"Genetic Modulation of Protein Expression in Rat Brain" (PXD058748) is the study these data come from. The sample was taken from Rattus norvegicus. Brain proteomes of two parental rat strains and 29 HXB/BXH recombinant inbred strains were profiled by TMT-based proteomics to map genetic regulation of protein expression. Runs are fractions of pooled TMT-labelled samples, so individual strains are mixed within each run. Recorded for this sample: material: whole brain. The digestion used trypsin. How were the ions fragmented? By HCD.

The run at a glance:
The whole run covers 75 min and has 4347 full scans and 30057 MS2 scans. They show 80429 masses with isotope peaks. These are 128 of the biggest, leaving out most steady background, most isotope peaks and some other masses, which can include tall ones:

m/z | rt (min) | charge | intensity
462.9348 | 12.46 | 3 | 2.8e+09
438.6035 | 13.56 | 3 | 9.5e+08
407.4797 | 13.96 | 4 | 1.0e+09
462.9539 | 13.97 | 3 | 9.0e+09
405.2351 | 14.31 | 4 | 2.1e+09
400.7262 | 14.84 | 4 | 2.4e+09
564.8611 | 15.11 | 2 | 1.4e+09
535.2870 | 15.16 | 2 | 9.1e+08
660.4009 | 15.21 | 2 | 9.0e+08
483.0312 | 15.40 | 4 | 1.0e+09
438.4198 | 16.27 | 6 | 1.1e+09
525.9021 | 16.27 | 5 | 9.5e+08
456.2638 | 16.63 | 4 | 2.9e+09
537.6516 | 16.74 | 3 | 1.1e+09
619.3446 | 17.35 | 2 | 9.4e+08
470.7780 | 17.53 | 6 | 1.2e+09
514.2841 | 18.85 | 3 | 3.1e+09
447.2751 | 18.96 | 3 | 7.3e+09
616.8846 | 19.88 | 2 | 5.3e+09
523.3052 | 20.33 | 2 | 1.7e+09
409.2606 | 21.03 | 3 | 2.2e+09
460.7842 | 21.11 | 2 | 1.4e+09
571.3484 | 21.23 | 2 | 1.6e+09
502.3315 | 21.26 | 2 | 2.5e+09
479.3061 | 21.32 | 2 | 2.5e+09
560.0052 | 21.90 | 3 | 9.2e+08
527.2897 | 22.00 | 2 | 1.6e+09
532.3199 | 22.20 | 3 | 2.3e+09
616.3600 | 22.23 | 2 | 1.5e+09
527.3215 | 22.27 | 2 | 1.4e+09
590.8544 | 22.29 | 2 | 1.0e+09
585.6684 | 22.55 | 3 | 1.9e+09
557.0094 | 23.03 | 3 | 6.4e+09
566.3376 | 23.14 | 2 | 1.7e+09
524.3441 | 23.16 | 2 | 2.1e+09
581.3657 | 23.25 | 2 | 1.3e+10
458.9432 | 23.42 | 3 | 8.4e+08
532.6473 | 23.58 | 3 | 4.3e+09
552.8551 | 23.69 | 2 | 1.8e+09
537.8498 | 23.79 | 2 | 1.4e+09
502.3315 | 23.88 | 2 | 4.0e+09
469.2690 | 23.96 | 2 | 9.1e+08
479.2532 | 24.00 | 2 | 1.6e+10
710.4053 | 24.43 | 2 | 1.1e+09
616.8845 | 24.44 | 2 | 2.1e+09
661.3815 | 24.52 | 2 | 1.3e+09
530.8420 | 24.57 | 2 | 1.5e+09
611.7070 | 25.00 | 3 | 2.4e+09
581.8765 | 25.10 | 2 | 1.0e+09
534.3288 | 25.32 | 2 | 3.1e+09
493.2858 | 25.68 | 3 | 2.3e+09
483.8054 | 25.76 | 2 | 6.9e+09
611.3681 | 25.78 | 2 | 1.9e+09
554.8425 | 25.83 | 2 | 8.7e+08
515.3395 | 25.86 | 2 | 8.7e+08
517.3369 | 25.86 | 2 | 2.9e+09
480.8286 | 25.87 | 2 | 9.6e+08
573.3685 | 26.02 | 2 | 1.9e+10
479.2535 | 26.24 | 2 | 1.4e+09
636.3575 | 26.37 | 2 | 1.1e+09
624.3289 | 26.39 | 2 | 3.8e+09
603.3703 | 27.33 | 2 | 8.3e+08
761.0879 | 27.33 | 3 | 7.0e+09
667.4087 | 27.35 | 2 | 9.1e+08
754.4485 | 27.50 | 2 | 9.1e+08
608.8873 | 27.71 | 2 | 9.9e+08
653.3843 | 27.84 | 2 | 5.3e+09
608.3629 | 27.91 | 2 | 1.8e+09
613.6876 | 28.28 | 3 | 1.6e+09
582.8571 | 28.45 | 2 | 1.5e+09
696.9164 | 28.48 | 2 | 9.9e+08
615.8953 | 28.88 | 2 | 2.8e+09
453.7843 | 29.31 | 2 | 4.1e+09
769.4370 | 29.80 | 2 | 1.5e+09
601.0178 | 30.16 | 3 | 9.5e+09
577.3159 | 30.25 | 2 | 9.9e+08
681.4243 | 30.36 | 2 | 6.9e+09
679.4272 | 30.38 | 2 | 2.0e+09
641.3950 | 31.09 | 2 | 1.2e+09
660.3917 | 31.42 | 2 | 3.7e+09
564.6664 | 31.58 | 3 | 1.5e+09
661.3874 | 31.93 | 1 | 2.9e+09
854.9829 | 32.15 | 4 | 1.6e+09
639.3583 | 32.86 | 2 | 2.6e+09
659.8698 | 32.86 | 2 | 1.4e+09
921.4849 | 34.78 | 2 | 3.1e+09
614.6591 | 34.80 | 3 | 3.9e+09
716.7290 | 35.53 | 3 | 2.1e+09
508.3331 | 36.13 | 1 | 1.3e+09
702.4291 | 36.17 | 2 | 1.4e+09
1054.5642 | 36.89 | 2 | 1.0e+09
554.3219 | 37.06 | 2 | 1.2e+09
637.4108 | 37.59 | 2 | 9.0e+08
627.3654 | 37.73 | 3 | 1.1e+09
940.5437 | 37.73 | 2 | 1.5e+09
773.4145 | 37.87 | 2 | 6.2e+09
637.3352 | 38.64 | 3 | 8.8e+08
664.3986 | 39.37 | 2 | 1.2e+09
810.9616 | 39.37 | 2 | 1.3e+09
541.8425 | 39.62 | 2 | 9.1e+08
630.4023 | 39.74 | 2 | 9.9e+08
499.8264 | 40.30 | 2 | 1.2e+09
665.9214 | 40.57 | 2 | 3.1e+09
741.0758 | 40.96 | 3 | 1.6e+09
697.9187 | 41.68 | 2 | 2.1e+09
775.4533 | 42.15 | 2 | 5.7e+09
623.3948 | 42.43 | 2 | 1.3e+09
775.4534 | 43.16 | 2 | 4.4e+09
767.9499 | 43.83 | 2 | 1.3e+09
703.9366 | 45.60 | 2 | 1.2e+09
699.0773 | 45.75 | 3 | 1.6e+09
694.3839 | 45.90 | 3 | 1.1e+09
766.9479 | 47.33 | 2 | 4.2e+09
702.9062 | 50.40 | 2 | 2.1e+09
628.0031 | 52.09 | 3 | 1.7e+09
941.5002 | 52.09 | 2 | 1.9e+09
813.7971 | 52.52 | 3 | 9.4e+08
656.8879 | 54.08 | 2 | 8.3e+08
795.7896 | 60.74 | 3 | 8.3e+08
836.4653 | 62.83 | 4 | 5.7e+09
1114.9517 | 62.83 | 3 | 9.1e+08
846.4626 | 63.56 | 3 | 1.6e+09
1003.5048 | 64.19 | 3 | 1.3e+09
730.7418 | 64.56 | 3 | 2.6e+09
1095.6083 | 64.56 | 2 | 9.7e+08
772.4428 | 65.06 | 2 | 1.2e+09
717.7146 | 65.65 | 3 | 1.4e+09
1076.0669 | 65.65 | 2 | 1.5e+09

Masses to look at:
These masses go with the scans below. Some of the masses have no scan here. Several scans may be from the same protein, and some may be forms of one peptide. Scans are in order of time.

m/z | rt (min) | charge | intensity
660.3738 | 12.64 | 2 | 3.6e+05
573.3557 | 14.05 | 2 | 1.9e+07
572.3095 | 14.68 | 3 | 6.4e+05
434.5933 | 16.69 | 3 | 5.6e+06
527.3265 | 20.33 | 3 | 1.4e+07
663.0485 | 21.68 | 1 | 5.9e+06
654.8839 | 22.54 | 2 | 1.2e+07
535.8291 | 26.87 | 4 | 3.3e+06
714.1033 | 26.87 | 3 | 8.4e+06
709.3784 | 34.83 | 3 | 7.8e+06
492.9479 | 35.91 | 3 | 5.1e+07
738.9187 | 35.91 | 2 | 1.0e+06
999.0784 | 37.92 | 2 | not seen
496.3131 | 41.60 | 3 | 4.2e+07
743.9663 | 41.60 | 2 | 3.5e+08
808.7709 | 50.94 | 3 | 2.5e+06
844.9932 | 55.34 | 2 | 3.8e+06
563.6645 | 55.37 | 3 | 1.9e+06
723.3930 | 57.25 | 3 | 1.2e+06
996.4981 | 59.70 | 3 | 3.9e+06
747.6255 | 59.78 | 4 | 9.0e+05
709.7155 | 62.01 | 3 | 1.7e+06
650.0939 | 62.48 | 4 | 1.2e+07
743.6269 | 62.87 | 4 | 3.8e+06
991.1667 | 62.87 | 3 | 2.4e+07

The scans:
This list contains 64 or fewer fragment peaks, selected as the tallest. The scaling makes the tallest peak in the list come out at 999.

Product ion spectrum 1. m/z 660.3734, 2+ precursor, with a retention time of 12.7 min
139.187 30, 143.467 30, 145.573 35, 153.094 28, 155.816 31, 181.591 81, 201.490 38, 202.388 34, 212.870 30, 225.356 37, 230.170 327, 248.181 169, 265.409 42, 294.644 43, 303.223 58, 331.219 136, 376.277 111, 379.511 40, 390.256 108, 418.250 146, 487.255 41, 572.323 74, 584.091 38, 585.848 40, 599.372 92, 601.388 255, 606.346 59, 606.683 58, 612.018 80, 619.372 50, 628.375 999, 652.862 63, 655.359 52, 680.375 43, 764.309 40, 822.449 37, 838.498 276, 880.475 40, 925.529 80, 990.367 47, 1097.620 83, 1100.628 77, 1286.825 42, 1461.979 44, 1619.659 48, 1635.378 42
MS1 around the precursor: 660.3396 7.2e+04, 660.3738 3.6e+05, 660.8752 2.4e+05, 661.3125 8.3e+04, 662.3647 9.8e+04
Call: [TMT6plex]-TSPGM[Oxidation]PQK[TMT6plex] (more likely than not, 70%)
From: Microtubule crosslinking factor 1 (Mtcl1, A0A8I6AVZ7), if the peptide is right
Assignments:
tag ion	230.170
a1	303.223
b1	331.219
y1	376.277
a2	390.256
b2	418.250
b4	572.323
y3	601.388
prec-CH4SO++	628.375
b5-CH4SO	655.359
y6-CH4SO	838.498
b7-CH4SO	880.475
y7-CH4SO	925.529

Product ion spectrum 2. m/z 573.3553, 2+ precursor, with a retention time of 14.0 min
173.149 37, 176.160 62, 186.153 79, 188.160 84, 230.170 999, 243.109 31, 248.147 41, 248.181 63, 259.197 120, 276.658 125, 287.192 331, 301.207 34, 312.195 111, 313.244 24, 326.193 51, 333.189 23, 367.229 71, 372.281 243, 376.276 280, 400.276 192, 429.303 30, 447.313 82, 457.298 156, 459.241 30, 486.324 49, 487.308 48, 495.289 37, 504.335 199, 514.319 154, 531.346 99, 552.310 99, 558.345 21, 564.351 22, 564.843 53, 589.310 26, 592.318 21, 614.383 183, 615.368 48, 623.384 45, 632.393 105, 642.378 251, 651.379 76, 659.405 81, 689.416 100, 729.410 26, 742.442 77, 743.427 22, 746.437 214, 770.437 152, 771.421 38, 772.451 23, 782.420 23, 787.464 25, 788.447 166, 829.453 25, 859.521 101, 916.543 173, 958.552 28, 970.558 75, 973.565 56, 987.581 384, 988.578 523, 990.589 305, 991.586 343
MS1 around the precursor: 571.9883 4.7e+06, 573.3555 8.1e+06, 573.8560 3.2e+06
Call: [TMT6plex]-GLGGQQK[TMT6plex] (almost certain, 99%)
From: Sodium-driven chloride bicarbonate exchanger (Slc4a10, Q80ZA5)
Assignments:
tag ion	230.170
int(GGQ)	243.109
a1	259.197
b1	287.192
a2	372.281
y1	376.276
b2	400.276
a3	429.303
b3	457.298
y2-H2O	486.324
y2-NH3	487.308
y2	504.335
b4	514.319
prec-H2O++	564.351
prec-NH3++	564.843
y3-H2O	614.383
y3-NH3	615.368
y3	632.393
b5	642.378
y4	689.416
y5-NH3	729.410
a6	742.442
y5	746.437
b6	770.437
y6	859.521

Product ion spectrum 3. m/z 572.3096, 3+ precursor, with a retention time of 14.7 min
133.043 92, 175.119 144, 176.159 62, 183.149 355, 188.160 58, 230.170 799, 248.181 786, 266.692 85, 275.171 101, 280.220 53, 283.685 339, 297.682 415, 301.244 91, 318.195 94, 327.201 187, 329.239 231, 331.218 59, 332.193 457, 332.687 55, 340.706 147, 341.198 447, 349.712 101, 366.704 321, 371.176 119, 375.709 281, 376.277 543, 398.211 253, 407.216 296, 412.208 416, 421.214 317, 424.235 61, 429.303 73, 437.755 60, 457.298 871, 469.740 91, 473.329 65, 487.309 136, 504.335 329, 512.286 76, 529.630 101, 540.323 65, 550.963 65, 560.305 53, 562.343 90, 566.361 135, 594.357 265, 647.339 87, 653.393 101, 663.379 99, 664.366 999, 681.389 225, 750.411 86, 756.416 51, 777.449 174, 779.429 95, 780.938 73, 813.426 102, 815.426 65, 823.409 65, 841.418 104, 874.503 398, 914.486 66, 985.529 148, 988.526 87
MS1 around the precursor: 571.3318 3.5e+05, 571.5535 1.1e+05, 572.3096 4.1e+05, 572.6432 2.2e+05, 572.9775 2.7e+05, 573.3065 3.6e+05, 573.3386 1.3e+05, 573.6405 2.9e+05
Call: [TMT6plex]-VQHSC[Carbamidomethyl]PIC[Carbamidomethyl]QK[TMT6plex] (almost certain, 99%)
From: Sal-like protein 3 (Sall3, D4A024)
Assignments:
immonium C(cam)	133.043
tag ion	230.170
b3++	297.682
a1	301.244
b1	329.239
b4-H2O++	332.193
y3++	332.687
b4++	341.198
int(C[Carbamidomethyl]PI)	371.176
y1	376.277
b5-H2O++	412.208
b5++	421.214
a2	429.303
y5++	437.755
b2	457.298
b6++	469.740
y2-NH3	487.309
y2	504.335
a3	566.361
b3	594.357
y3-NH3	647.339
a4	653.393
b4-H2O	663.379
y3	664.366
b4	681.389
y4	777.449
a5	813.426
b5-H2O	823.409
b5	841.418
y5	874.503

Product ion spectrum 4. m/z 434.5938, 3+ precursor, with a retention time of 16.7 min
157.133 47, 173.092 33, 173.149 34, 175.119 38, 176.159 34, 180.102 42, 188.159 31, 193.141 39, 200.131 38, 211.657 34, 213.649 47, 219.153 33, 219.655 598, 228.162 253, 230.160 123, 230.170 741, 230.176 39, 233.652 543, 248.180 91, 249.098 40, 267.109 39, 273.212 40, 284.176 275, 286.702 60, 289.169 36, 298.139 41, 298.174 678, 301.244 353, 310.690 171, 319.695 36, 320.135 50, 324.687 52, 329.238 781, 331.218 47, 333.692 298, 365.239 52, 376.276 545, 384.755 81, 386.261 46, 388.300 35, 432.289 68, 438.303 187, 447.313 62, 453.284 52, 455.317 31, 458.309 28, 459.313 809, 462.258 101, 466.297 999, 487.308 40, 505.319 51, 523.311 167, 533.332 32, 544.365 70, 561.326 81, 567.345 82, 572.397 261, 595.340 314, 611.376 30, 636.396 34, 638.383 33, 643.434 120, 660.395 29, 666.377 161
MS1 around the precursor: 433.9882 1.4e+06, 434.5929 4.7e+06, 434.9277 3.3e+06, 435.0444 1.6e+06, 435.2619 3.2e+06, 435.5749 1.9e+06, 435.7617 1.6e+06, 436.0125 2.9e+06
Call: [TMT6plex]-VHEALM[Oxidation]K[TMT6plex] (almost certain, 99%)
From: Sodium-driven chloride bicarbonate exchanger (Slc4a10, Q80ZA5)
Assignments:
tag ion	230.170
b2++	233.652
int(HE-H2O)	249.098
int(HE)	267.109
b3-H2O++	289.169
b3++	298.174
a1	301.244
b4-H2O++	324.687
b1	329.238
b4++	333.692
y1	376.276
a2	438.303
y2-CH4SO	459.313
b2	466.297
y2	523.311
a3	567.345
y3-CH4SO	572.397
b3	595.340
y3	636.396
a4	638.383
y4-CH4SO	643.434
b4	666.377

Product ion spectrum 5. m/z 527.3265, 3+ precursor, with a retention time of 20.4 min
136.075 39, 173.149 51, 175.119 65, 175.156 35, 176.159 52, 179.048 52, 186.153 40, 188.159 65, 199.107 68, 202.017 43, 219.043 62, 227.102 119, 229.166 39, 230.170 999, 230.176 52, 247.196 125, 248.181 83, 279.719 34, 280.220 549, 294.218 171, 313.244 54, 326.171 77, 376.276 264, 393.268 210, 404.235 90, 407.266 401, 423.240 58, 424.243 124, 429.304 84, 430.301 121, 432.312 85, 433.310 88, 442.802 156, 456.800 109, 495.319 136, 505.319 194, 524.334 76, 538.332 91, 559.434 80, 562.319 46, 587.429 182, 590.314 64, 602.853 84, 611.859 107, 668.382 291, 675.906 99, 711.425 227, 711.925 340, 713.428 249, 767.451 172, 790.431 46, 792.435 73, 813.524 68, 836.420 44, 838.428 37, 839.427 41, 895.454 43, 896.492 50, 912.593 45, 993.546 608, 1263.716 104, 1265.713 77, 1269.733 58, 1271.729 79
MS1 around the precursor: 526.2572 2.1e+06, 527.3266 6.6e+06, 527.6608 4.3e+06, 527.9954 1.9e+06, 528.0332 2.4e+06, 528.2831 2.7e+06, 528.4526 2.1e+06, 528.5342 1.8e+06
Call: [TMT6plex]-K[TMT6plex]PEVYEK[TMT6plex] (almost certain, 99%)
From: Calmin (Clmn, A0A8I5ZQ75)
Assignments:
immonium Y	136.075
tag ion	230.170
b1++	294.218
int(PEV)	326.171
y1	376.276
b3++	407.266
b4++	456.800
y2	505.319
b5++	538.332
a1	559.434
b1	587.429
b6++	602.853
y3	668.382
y4	767.451
b3	813.524
y5	896.492
b4	912.593
y6	993.546

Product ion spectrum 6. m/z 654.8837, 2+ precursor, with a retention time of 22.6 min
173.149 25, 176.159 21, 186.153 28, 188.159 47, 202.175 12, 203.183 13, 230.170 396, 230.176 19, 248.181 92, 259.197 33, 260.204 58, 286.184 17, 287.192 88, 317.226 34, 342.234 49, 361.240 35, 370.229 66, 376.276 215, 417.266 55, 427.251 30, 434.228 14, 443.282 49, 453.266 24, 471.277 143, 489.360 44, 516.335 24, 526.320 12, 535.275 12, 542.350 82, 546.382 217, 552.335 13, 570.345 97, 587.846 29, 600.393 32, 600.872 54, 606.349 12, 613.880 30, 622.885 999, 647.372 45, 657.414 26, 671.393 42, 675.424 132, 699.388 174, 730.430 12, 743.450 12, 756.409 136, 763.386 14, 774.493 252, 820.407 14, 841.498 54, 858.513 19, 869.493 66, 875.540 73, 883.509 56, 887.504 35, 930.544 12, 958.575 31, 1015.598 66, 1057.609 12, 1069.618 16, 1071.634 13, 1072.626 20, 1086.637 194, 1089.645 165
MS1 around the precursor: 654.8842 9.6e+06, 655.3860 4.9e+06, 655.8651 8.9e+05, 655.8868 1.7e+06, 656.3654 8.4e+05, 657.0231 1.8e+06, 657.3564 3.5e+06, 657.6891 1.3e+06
Call: [TMT6plex]-GM[Oxidation]TVEGLK[TMT6plex] (almost certain, 99%)
From: Bifunctional glutamate/proline--tRNA ligase (Eprs1, A0A8I6GJ92)
Assignments:
tag ion	230.170
a1	259.197
b1	287.192
b2-CH4SO	370.229
y1	376.276
b2	434.228
b3-CH4SO	471.277
y2	489.360
b3	535.275
y3	546.382
b4-CH4SO	570.345
prec-CH4SO++	622.885
y4-H2O	657.414
y4	675.424
b5-CH4SO	699.388
b6-CH4SO	756.409
b5	763.386
y5	774.493
b6	820.407
y6-NH3	858.513
b7-CH4SO	869.493
y6	875.540
y7-CH4SO	958.575

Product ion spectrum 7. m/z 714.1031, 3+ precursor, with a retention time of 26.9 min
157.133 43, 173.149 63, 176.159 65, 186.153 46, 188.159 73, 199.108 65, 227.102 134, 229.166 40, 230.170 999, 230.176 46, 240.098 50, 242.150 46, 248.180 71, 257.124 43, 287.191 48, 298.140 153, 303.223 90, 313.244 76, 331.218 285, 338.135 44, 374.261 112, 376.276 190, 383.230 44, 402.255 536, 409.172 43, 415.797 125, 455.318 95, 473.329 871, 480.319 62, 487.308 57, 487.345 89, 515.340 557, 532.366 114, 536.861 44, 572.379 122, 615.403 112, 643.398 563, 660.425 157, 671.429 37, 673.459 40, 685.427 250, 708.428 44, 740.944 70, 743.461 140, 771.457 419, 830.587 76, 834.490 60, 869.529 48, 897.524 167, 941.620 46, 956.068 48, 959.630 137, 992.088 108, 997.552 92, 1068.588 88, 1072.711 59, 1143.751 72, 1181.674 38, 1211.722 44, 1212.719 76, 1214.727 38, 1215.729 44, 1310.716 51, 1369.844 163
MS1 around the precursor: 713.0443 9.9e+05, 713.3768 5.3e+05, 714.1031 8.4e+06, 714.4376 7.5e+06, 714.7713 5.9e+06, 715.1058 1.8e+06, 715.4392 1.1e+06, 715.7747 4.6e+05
Call: [TMT6plex]-TALQQPEAIEK[TMT6plex]PK[TMT6plex] (almost certain, 99%)
From: Dual specificity calcium/calmodulin-dependent 3',5'-cyclic nucleotide phosphodiesterase 1C (Pde1c, Q63421)
Assignments:
int(PE-CO)	199.108
int(PE)	227.102
tag ion	230.170
int(LQ)	242.150
int(QQ)	257.124
int(PEA)	298.140
a1	303.223
b1	331.218
a2	374.261
y1	376.276
b2	402.255
y3++	415.797
y2-H2O	455.318
y2	473.329
y4++	480.319
int(EK[TMT6plex])	487.308
a3	487.345
b3	515.340
y5++	536.861
y6++	572.379
a4	615.403
b4	643.398
int(AIEK[TMT6plex])	671.429
y8++	685.427
prec-NH3+++	708.428
y9-NH3++	740.944
a5	743.461
b5	771.457
y3	830.587
b11++	834.490
int(PEAIEK[TMT6plex])	897.524
y4-H2O	941.620
y4	959.630
b7	997.552
b8	1068.588
y5	1072.711
y6	1143.751
b9	1181.674
b10	1310.716
y8	1369.844

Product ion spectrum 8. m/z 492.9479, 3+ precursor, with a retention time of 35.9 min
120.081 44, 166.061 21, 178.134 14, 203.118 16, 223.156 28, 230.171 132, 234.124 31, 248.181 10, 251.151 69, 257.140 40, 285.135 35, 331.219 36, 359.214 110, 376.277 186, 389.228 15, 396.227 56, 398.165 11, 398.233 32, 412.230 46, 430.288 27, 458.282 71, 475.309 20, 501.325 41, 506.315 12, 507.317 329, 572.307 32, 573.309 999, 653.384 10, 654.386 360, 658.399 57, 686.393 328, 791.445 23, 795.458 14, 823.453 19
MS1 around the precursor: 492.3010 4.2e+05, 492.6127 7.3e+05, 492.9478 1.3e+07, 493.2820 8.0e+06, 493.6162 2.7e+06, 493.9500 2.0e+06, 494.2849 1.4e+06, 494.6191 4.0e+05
Call: [TMT6plex]-EVDLHFMK[TMT6plex] (almost certain, 99%)
From: Sodium-driven chloride bicarbonate exchanger (Slc4a10, Q80ZA5)
Assignments:
immonium F	120.081
int(LH-CO)	223.156
tag ion	230.171
int(LH)	251.151
int(HF-CO)	257.140
int(HF)	285.135
a1	331.219
b1	359.214
y1	376.277
y4++	396.227
b5++	412.230
a2	430.288
b2	458.282
y2	507.317
b3	573.309
y3	654.386
a4	658.399
b4	686.393
y4	791.445
a5	795.458
b5	823.453

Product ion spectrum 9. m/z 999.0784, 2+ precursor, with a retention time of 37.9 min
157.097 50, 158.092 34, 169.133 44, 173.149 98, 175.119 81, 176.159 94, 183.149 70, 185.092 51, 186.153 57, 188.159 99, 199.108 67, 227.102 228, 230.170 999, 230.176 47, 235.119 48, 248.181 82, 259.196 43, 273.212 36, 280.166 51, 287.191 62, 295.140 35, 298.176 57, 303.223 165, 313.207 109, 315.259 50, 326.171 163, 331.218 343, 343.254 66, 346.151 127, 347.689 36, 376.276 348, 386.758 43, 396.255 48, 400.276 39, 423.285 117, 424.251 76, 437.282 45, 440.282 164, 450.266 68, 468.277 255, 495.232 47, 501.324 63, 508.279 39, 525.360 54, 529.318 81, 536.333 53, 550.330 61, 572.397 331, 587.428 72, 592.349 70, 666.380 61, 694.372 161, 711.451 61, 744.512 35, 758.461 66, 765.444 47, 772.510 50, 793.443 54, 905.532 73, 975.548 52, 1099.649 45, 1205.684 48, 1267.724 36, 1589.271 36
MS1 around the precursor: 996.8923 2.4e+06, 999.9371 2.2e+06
Call: [TMT6plex]-THPEVISVFGEPVK[TMT6plex] (almost certain, 99%)
From: Mitochondrial import inner membrane translocase subunit Tim21 (Timm21, Q5U2X7)
Assignments:
tag ion	230.170
a1	303.223
int(PEV)	326.171
b1	331.218
y1	376.276
a2	440.282
b2-H2O	450.266
b2	468.277
y3	572.397
a4	666.380
b4	694.372
y5	758.461
y12++	765.444
b5	793.443
y6	905.532
b7-H2O	975.548

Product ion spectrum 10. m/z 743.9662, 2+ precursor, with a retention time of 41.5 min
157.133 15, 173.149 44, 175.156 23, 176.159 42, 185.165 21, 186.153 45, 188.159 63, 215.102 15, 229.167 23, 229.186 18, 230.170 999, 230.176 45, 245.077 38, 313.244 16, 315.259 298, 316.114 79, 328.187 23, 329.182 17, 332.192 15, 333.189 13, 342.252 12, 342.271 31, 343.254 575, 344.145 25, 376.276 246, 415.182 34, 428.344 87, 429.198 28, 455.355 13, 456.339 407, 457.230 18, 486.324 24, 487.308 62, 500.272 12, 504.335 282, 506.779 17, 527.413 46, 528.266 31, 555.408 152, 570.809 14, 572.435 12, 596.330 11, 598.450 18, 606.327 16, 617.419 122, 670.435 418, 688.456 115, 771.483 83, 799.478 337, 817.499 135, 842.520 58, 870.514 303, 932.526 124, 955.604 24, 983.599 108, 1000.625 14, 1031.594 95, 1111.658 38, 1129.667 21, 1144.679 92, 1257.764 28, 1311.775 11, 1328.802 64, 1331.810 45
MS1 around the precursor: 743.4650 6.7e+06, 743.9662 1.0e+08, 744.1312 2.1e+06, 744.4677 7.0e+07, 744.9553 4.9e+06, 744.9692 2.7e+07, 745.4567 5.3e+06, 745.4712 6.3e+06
Call: [TMT6plex]-LLVDEAIQK[TMT6plex] (almost certain, 99%)
From: Serine--tRNA ligase, cytoplasmic (Sars1, Q6P799)
Assignments:
int(VD)	215.102
tag ion	230.170
int(DE)	245.077
a1	315.259
int(DEA)	316.114
int(LVD)	328.187
b1	343.254
int(VDE)	344.145
y1	376.276
int(VDEA)	415.182
a2	428.344
int(DEAI)	429.198
b2	456.339
int(LVDE)	457.230
y2-H2O	486.324
y2-NH3	487.308
y2	504.335
a3	527.413
b3	555.408
y3	617.419
b4	670.435
y4	688.456
a5	771.483
b5	799.478
y5	817.499
a6	842.520
b6	870.514
y6	932.526
a7	955.604
b7	983.599
y7	1031.594
b8	1111.658
y8	1144.679

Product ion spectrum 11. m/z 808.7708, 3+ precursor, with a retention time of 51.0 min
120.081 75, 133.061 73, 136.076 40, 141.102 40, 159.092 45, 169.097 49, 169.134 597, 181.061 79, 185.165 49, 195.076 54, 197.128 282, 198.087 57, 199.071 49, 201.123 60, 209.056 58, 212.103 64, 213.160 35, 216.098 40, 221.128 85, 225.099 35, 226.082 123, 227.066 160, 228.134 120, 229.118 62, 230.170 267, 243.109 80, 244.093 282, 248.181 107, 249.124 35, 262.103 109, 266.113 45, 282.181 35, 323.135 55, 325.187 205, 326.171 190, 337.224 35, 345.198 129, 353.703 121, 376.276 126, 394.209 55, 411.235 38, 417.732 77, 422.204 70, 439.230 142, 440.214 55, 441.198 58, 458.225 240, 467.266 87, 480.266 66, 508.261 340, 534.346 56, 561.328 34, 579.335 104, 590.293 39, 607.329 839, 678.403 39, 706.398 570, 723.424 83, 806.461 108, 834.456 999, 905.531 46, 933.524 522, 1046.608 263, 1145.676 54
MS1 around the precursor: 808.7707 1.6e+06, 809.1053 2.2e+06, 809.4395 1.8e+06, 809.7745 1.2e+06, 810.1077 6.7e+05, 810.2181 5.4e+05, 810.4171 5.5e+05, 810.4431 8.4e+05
Call: [TMT6plex]-DYVVQVIVSQPVQNPAPVEN (almost certain, 99%)
From: Ubiquitin domain containing 2 (Ubtd2, F1LVF9)
Assignments:
y1	133.061
immonium Y	136.076
int(PA-CO)	141.102
int(PA)	169.097
int(PV-CO)	169.134
int(VI-CO)	185.165
int(PV)	197.128
int(SQ-H2O)	198.087
int(VE-CO)	201.123
int(NP)	212.103
int(VI)	213.160
int(SQ)	216.098
int(VQ)	228.134
int(VE)	229.118
tag ion	230.170
int(QN)	243.109
y2-H2O	244.093
y2	262.103
int(QPV)	325.187
int(PVE)	326.171
b1	345.198
int(PVQN)	439.230
y4-H2O	440.214
y4-NH3	441.198
y4	458.225
a2	480.266
b2	508.261
a3	579.335
b3	607.329
a4	678.403
b4	706.398
a5	806.461
b5	834.456
a6	905.531
b6	933.524
b7	1046.608
b8	1145.676

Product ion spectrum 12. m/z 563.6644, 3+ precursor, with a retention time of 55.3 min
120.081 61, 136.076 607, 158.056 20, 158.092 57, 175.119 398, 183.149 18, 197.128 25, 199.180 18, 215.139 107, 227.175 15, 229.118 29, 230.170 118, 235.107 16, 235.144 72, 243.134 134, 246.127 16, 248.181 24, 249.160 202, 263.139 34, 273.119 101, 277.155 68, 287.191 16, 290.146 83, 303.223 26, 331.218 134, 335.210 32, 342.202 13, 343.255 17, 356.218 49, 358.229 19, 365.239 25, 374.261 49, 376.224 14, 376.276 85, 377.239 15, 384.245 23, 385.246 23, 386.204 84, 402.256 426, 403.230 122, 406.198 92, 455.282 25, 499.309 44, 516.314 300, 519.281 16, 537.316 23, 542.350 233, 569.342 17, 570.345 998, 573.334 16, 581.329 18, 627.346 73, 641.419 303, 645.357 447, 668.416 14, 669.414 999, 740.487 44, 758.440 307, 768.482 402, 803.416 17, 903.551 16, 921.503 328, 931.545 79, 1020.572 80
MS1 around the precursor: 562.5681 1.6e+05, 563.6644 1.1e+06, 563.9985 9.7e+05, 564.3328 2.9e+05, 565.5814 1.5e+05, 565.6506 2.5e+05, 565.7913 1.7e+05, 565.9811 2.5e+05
Call: [TMT6plex]-TAPAVVYIEILDR (almost certain, 99%)
From: Serine protease HTRA2, mitochondrial (Htra2, F7FLZ6)
Assignments:
immonium Y	136.076
y1-NH3	158.092
y1	175.119
int(IL-CO)	199.180
int(IE-CO)	215.139
int(IL)	227.175
int(LD)	229.118
tag ion	230.170
int(VY-CO)	235.144
int(IE)	243.134
int(YI-CO)	249.160
int(VY)	263.139
y2-NH3	273.119
int(YI)	277.155
y2	290.146
a1	303.223
b1	331.218
int(ILD)	342.202
int(IEI)	356.218
a2	374.261
int(VYI)	376.224
b2-H2O	384.245
y3-NH3	386.204
b2	402.256
y3	403.230
int(YIE)	406.198
b3	499.309
y4	516.314
int(YIEI)	519.281
a4	542.350
b4	570.345
y5-H2O	627.346
a5	641.419
y5	645.357
b5	669.414
a6	740.487
y6	758.440
b6	768.482
a7	903.551
y7	921.503
b7	931.545
y8	1020.572

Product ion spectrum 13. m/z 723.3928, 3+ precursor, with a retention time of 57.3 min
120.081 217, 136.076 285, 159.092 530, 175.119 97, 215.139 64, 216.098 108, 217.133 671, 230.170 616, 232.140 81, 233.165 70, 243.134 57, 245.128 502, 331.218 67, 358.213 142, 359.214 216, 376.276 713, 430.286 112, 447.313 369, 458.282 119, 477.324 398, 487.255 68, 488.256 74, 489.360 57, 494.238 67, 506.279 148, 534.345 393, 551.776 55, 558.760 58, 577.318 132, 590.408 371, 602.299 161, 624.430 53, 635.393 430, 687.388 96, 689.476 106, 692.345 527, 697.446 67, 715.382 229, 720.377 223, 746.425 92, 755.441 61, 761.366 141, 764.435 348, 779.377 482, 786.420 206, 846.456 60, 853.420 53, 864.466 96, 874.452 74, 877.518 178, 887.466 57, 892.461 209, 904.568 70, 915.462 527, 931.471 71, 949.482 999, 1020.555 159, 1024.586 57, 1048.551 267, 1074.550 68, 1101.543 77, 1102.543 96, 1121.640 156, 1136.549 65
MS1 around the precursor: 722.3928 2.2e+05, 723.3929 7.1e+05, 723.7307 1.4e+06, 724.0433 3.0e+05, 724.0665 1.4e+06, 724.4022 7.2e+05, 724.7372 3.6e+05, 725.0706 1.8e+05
Call: [TMT6plex]-EENLAEWYSQVITK[TMT6plex] (almost certain, 99%)
From: Bifunctional glutamate/proline--tRNA ligase (Eprs1, A0A8I6GJ92)
Assignments:
immonium Y	136.076
immonium W	159.092
tag ion	230.170
a1	331.218
b1	359.214
y1	376.276
y2	477.324
b2	488.256
y3	590.408
b3	602.299
a4	687.388
y4	689.476
b4	715.382
b5	786.420
a6	887.466
y6	904.568
b6	915.462
b7	1101.543
b7 isotope	1102.543
Likely co-fragmented peptide: [TMT6plex]-EFADSLGVPFLETSAK[TMT6plex], charge 3, m/z 723.73; its peaks: y2 447.313, b2 506.279, y3 534.345, b3 577.318, y4 635.393, b4 692.345, y5 764.435, b5 779.377, y6 877.518, b6 892.461, b7 949.482, y7 1024.586, b8 1048.551, y8 1121.640

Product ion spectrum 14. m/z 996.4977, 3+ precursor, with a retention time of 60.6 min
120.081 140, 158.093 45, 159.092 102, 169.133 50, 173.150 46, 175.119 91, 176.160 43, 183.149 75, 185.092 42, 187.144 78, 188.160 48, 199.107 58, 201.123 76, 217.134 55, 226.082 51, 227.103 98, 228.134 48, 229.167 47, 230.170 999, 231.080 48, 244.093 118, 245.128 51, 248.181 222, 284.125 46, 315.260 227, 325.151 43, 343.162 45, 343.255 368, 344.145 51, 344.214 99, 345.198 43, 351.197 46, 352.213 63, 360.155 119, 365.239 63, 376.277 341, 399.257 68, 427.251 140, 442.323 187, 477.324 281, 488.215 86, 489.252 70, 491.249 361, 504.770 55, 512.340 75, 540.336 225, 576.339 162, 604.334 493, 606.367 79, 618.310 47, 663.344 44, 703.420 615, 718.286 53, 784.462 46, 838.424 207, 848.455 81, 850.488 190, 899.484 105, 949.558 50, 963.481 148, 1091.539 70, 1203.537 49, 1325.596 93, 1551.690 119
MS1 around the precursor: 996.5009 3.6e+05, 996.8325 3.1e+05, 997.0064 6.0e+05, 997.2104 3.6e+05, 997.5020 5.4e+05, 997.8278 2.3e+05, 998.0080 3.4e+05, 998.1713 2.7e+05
Call: [TMT6plex]-NM[Oxidation]IPFDQM[Oxidation]TIDDLNEVFPETK[TMT6plex] (almost certain, 99%)
From: ATP synthase peripheral stalk subunit d, mitochondrial (Atp5pd, P31399)
Assignments:
immonium F	120.081
tag ion	230.170
int(DLN)	343.162
int(IDD)	344.145
b1	344.214
y4++	352.213
int(PFD)	360.155
y1	376.277
b2-CH4SO	427.251
y2	477.324
int(PFDQ)	488.215
b2	491.249
b3-CH4SO	540.336
a3	576.339
b3	604.334
y3	606.367
y4	703.420
b5-CH4SO	784.462
b5	848.455
y5	850.488
b6-CH4SO	899.484
y6	949.558
b6	963.481
b7	1091.539

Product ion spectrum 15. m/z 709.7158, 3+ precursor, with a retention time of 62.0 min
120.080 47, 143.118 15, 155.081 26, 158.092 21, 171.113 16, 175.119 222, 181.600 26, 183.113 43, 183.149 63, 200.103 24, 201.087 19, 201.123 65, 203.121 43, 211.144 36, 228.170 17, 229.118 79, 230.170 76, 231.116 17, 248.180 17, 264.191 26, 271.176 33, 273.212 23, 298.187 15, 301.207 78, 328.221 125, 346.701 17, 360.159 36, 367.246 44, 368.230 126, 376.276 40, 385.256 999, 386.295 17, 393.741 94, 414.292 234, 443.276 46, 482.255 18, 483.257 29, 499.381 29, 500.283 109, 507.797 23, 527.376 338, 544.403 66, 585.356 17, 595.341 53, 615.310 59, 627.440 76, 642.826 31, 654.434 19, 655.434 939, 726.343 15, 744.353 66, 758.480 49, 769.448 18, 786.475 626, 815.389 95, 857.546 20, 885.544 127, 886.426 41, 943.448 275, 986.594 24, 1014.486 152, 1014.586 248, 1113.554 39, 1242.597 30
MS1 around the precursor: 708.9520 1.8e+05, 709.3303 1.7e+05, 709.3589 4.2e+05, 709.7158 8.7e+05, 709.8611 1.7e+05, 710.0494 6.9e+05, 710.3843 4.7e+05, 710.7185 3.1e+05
Call: [TMT6plex]-ALLQMVEVAGAAEDDPLR (almost certain, 99%)
From: Anion exchange protein 2 (Slc4a2, P23347)
Assignments:
int(VA-CO)	143.118
y1-NH3	158.092
int(VA)	171.113
y1	175.119
int(PL-CO)	183.149
int(AGA)	200.103
int(AE)	201.087
int(VE-CO)	201.123
int(MV-CO)	203.121
int(PL)	211.144
int(VE)	229.118
tag ion	230.170
int(MV)	231.116
y2-NH3	271.176
a1	273.212
b1	301.207
int(MVE)	360.159
y3-H2O	367.246
y3-NH3	368.230
y3	385.256
a2	386.295
b2	414.292
y4-NH3	483.257
a3	499.381
y4	500.283
b3	527.376
y5	615.310
a4	627.440
b4	655.434
y6-H2O	726.343
y6	744.353
a5	758.480
b5-NH3	769.448
b5	786.475
y7	815.389
a6	857.546
b6	885.544
y8	886.426
y9	943.448
a7	986.594
y10	1014.486
b7	1014.586
y11	1113.554
y12	1242.597

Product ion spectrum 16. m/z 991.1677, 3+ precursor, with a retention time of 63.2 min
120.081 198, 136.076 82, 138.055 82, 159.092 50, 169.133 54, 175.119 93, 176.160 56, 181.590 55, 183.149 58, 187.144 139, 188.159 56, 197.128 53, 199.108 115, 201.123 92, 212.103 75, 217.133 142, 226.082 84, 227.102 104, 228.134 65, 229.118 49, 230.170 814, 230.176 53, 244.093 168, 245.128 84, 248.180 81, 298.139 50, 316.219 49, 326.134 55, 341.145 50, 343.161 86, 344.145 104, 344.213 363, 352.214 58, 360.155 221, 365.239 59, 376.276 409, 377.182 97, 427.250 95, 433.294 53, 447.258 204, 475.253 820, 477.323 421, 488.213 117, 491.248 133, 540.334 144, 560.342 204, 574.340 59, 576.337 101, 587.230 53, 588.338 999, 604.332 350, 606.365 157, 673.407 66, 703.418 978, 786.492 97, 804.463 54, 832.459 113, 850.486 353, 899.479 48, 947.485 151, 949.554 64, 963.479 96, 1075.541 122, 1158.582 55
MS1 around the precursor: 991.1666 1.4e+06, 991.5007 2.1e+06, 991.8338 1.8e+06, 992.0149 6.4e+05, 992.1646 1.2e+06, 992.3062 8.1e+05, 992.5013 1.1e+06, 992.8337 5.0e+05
Against scan 14, the neutral mass is about 15.99 Da lighter. The peaks in common include scan 14's b1, y1, y2, y3, y4, y4++, y5 and y6. Shifted by that mass: scan 14's b2 to 475.253, b3 to 588.338, b5 to 832.459, b6 to 947.485, b7 to 1075.541.
Call: [TMT6plex]-NMIPFDQM[Oxidation]TIDDLNEVFPETK[TMT6plex] (almost certain, 99%)
From: ATP synthase peripheral stalk subunit d, mitochondrial (Atp5pd, P31399)
Assignments:
immonium F	120.081
int(PE-CO)	199.108
int(ID-CO)	201.123
int(PF-CO)	217.133
int(PE)	227.102
int(LN)	228.134
int(ID)	229.118
tag ion	230.170
int(DQ)	244.093
int(PF)	245.128
a1	316.219
int(DLN)	343.161
int(IDD)	344.145
b1	344.213
y4++	352.214
int(PFD)	360.155
y1	376.276
a2	447.258
b2	475.253
y2	477.323
int(PFDQ)	488.213
a3	560.342
b3	588.338
y3	606.365
y4	703.418
a5	804.463
b5	832.459
y5	850.486
b6	947.485
y6	949.554
b7	1075.541
b8-CH4SO	1158.582

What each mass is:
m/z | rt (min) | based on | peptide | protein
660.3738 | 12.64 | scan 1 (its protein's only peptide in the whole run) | [TMT6plex]-TSPGM[Oxidation]PQK[TMT6plex] (uncertain) | Mtcl1, if the peptide is right (rests on one peptide)
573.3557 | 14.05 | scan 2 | [TMT6plex]-GLGGQQK[TMT6plex] | Slc4a10
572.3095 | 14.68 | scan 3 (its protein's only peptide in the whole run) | [TMT6plex]-VQHSC[Carbamidomethyl]PIC[Carbamidomethyl]QK[TMT6plex] | Sall3 (rests on one peptide)
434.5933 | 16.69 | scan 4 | [TMT6plex]-VHEALM[Oxidation]K[TMT6plex] | Slc4a10
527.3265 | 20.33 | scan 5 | [TMT6plex]-K[TMT6plex]PEVYEK[TMT6plex] | Clmn
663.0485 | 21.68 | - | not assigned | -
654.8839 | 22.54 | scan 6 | [TMT6plex]-GM[Oxidation]TVEGLK[TMT6plex] | Eprs1
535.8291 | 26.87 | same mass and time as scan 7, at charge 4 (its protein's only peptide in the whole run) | [TMT6plex]-TALQQPEAIEK[TMT6plex]PK[TMT6plex] | Pde1c (rests on one peptide)
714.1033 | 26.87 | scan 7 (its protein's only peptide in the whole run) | [TMT6plex]-TALQQPEAIEK[TMT6plex]PK[TMT6plex] | Pde1c (rests on one peptide)
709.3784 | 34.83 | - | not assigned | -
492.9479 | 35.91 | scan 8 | [TMT6plex]-EVDLHFMK[TMT6plex] | Slc4a10
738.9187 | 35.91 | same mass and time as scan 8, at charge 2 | [TMT6plex]-EVDLHFMK[TMT6plex] | Slc4a10
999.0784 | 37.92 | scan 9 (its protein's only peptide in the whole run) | [TMT6plex]-THPEVISVFGEPVK[TMT6plex] | Timm21 (rests on one peptide)
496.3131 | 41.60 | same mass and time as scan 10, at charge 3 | [TMT6plex]-LLVDEAIQK[TMT6plex] | Sars1
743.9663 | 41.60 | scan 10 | [TMT6plex]-LLVDEAIQK[TMT6plex] | Sars1
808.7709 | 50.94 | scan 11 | [TMT6plex]-DYVVQVIVSQPVQNPAPVEN | Ubtd2
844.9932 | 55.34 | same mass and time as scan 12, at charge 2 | [TMT6plex]-TAPAVVYIEILDR | Htra2
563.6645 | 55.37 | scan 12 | [TMT6plex]-TAPAVVYIEILDR | Htra2
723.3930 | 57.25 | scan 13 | [TMT6plex]-EENLAEWYSQVITK[TMT6plex] | Eprs1
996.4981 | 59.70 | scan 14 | [TMT6plex]-NM[Oxidation]IPFDQM[Oxidation]TIDDLNEVFPETK[TMT6plex] | Atp5pd
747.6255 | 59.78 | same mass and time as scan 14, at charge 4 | [TMT6plex]-NM[Oxidation]IPFDQM[Oxidation]TIDDLNEVFPETK[TMT6plex] | Atp5pd
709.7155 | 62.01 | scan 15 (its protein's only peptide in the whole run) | [TMT6plex]-ALLQMVEVAGAAEDDPLR | Slc4a2 (rests on one peptide)
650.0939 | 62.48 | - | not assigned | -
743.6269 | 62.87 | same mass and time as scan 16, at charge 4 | [TMT6plex]-NMIPFDQM[Oxidation]TIDDLNEVFPETK[TMT6plex] | Atp5pd
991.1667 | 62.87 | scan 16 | [TMT6plex]-NMIPFDQM[Oxidation]TIDDLNEVFPETK[TMT6plex] | Atp5pd

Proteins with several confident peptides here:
- Scans 2, 4 and 8: 3 peptides of Sodium-driven chloride bicarbonate exchanger (Slc4a10, Q80ZA5). These scans cover residues 213-219, 286-292 and 315-322 of its 1117 residues.
- Scans 6 and 13: 2 peptides of Bifunctional glutamate/proline--tRNA ligase (Eprs1, A0A8I6GJ92). These scans cover residues 465-472 and 1028-1041 of its 1519 residues.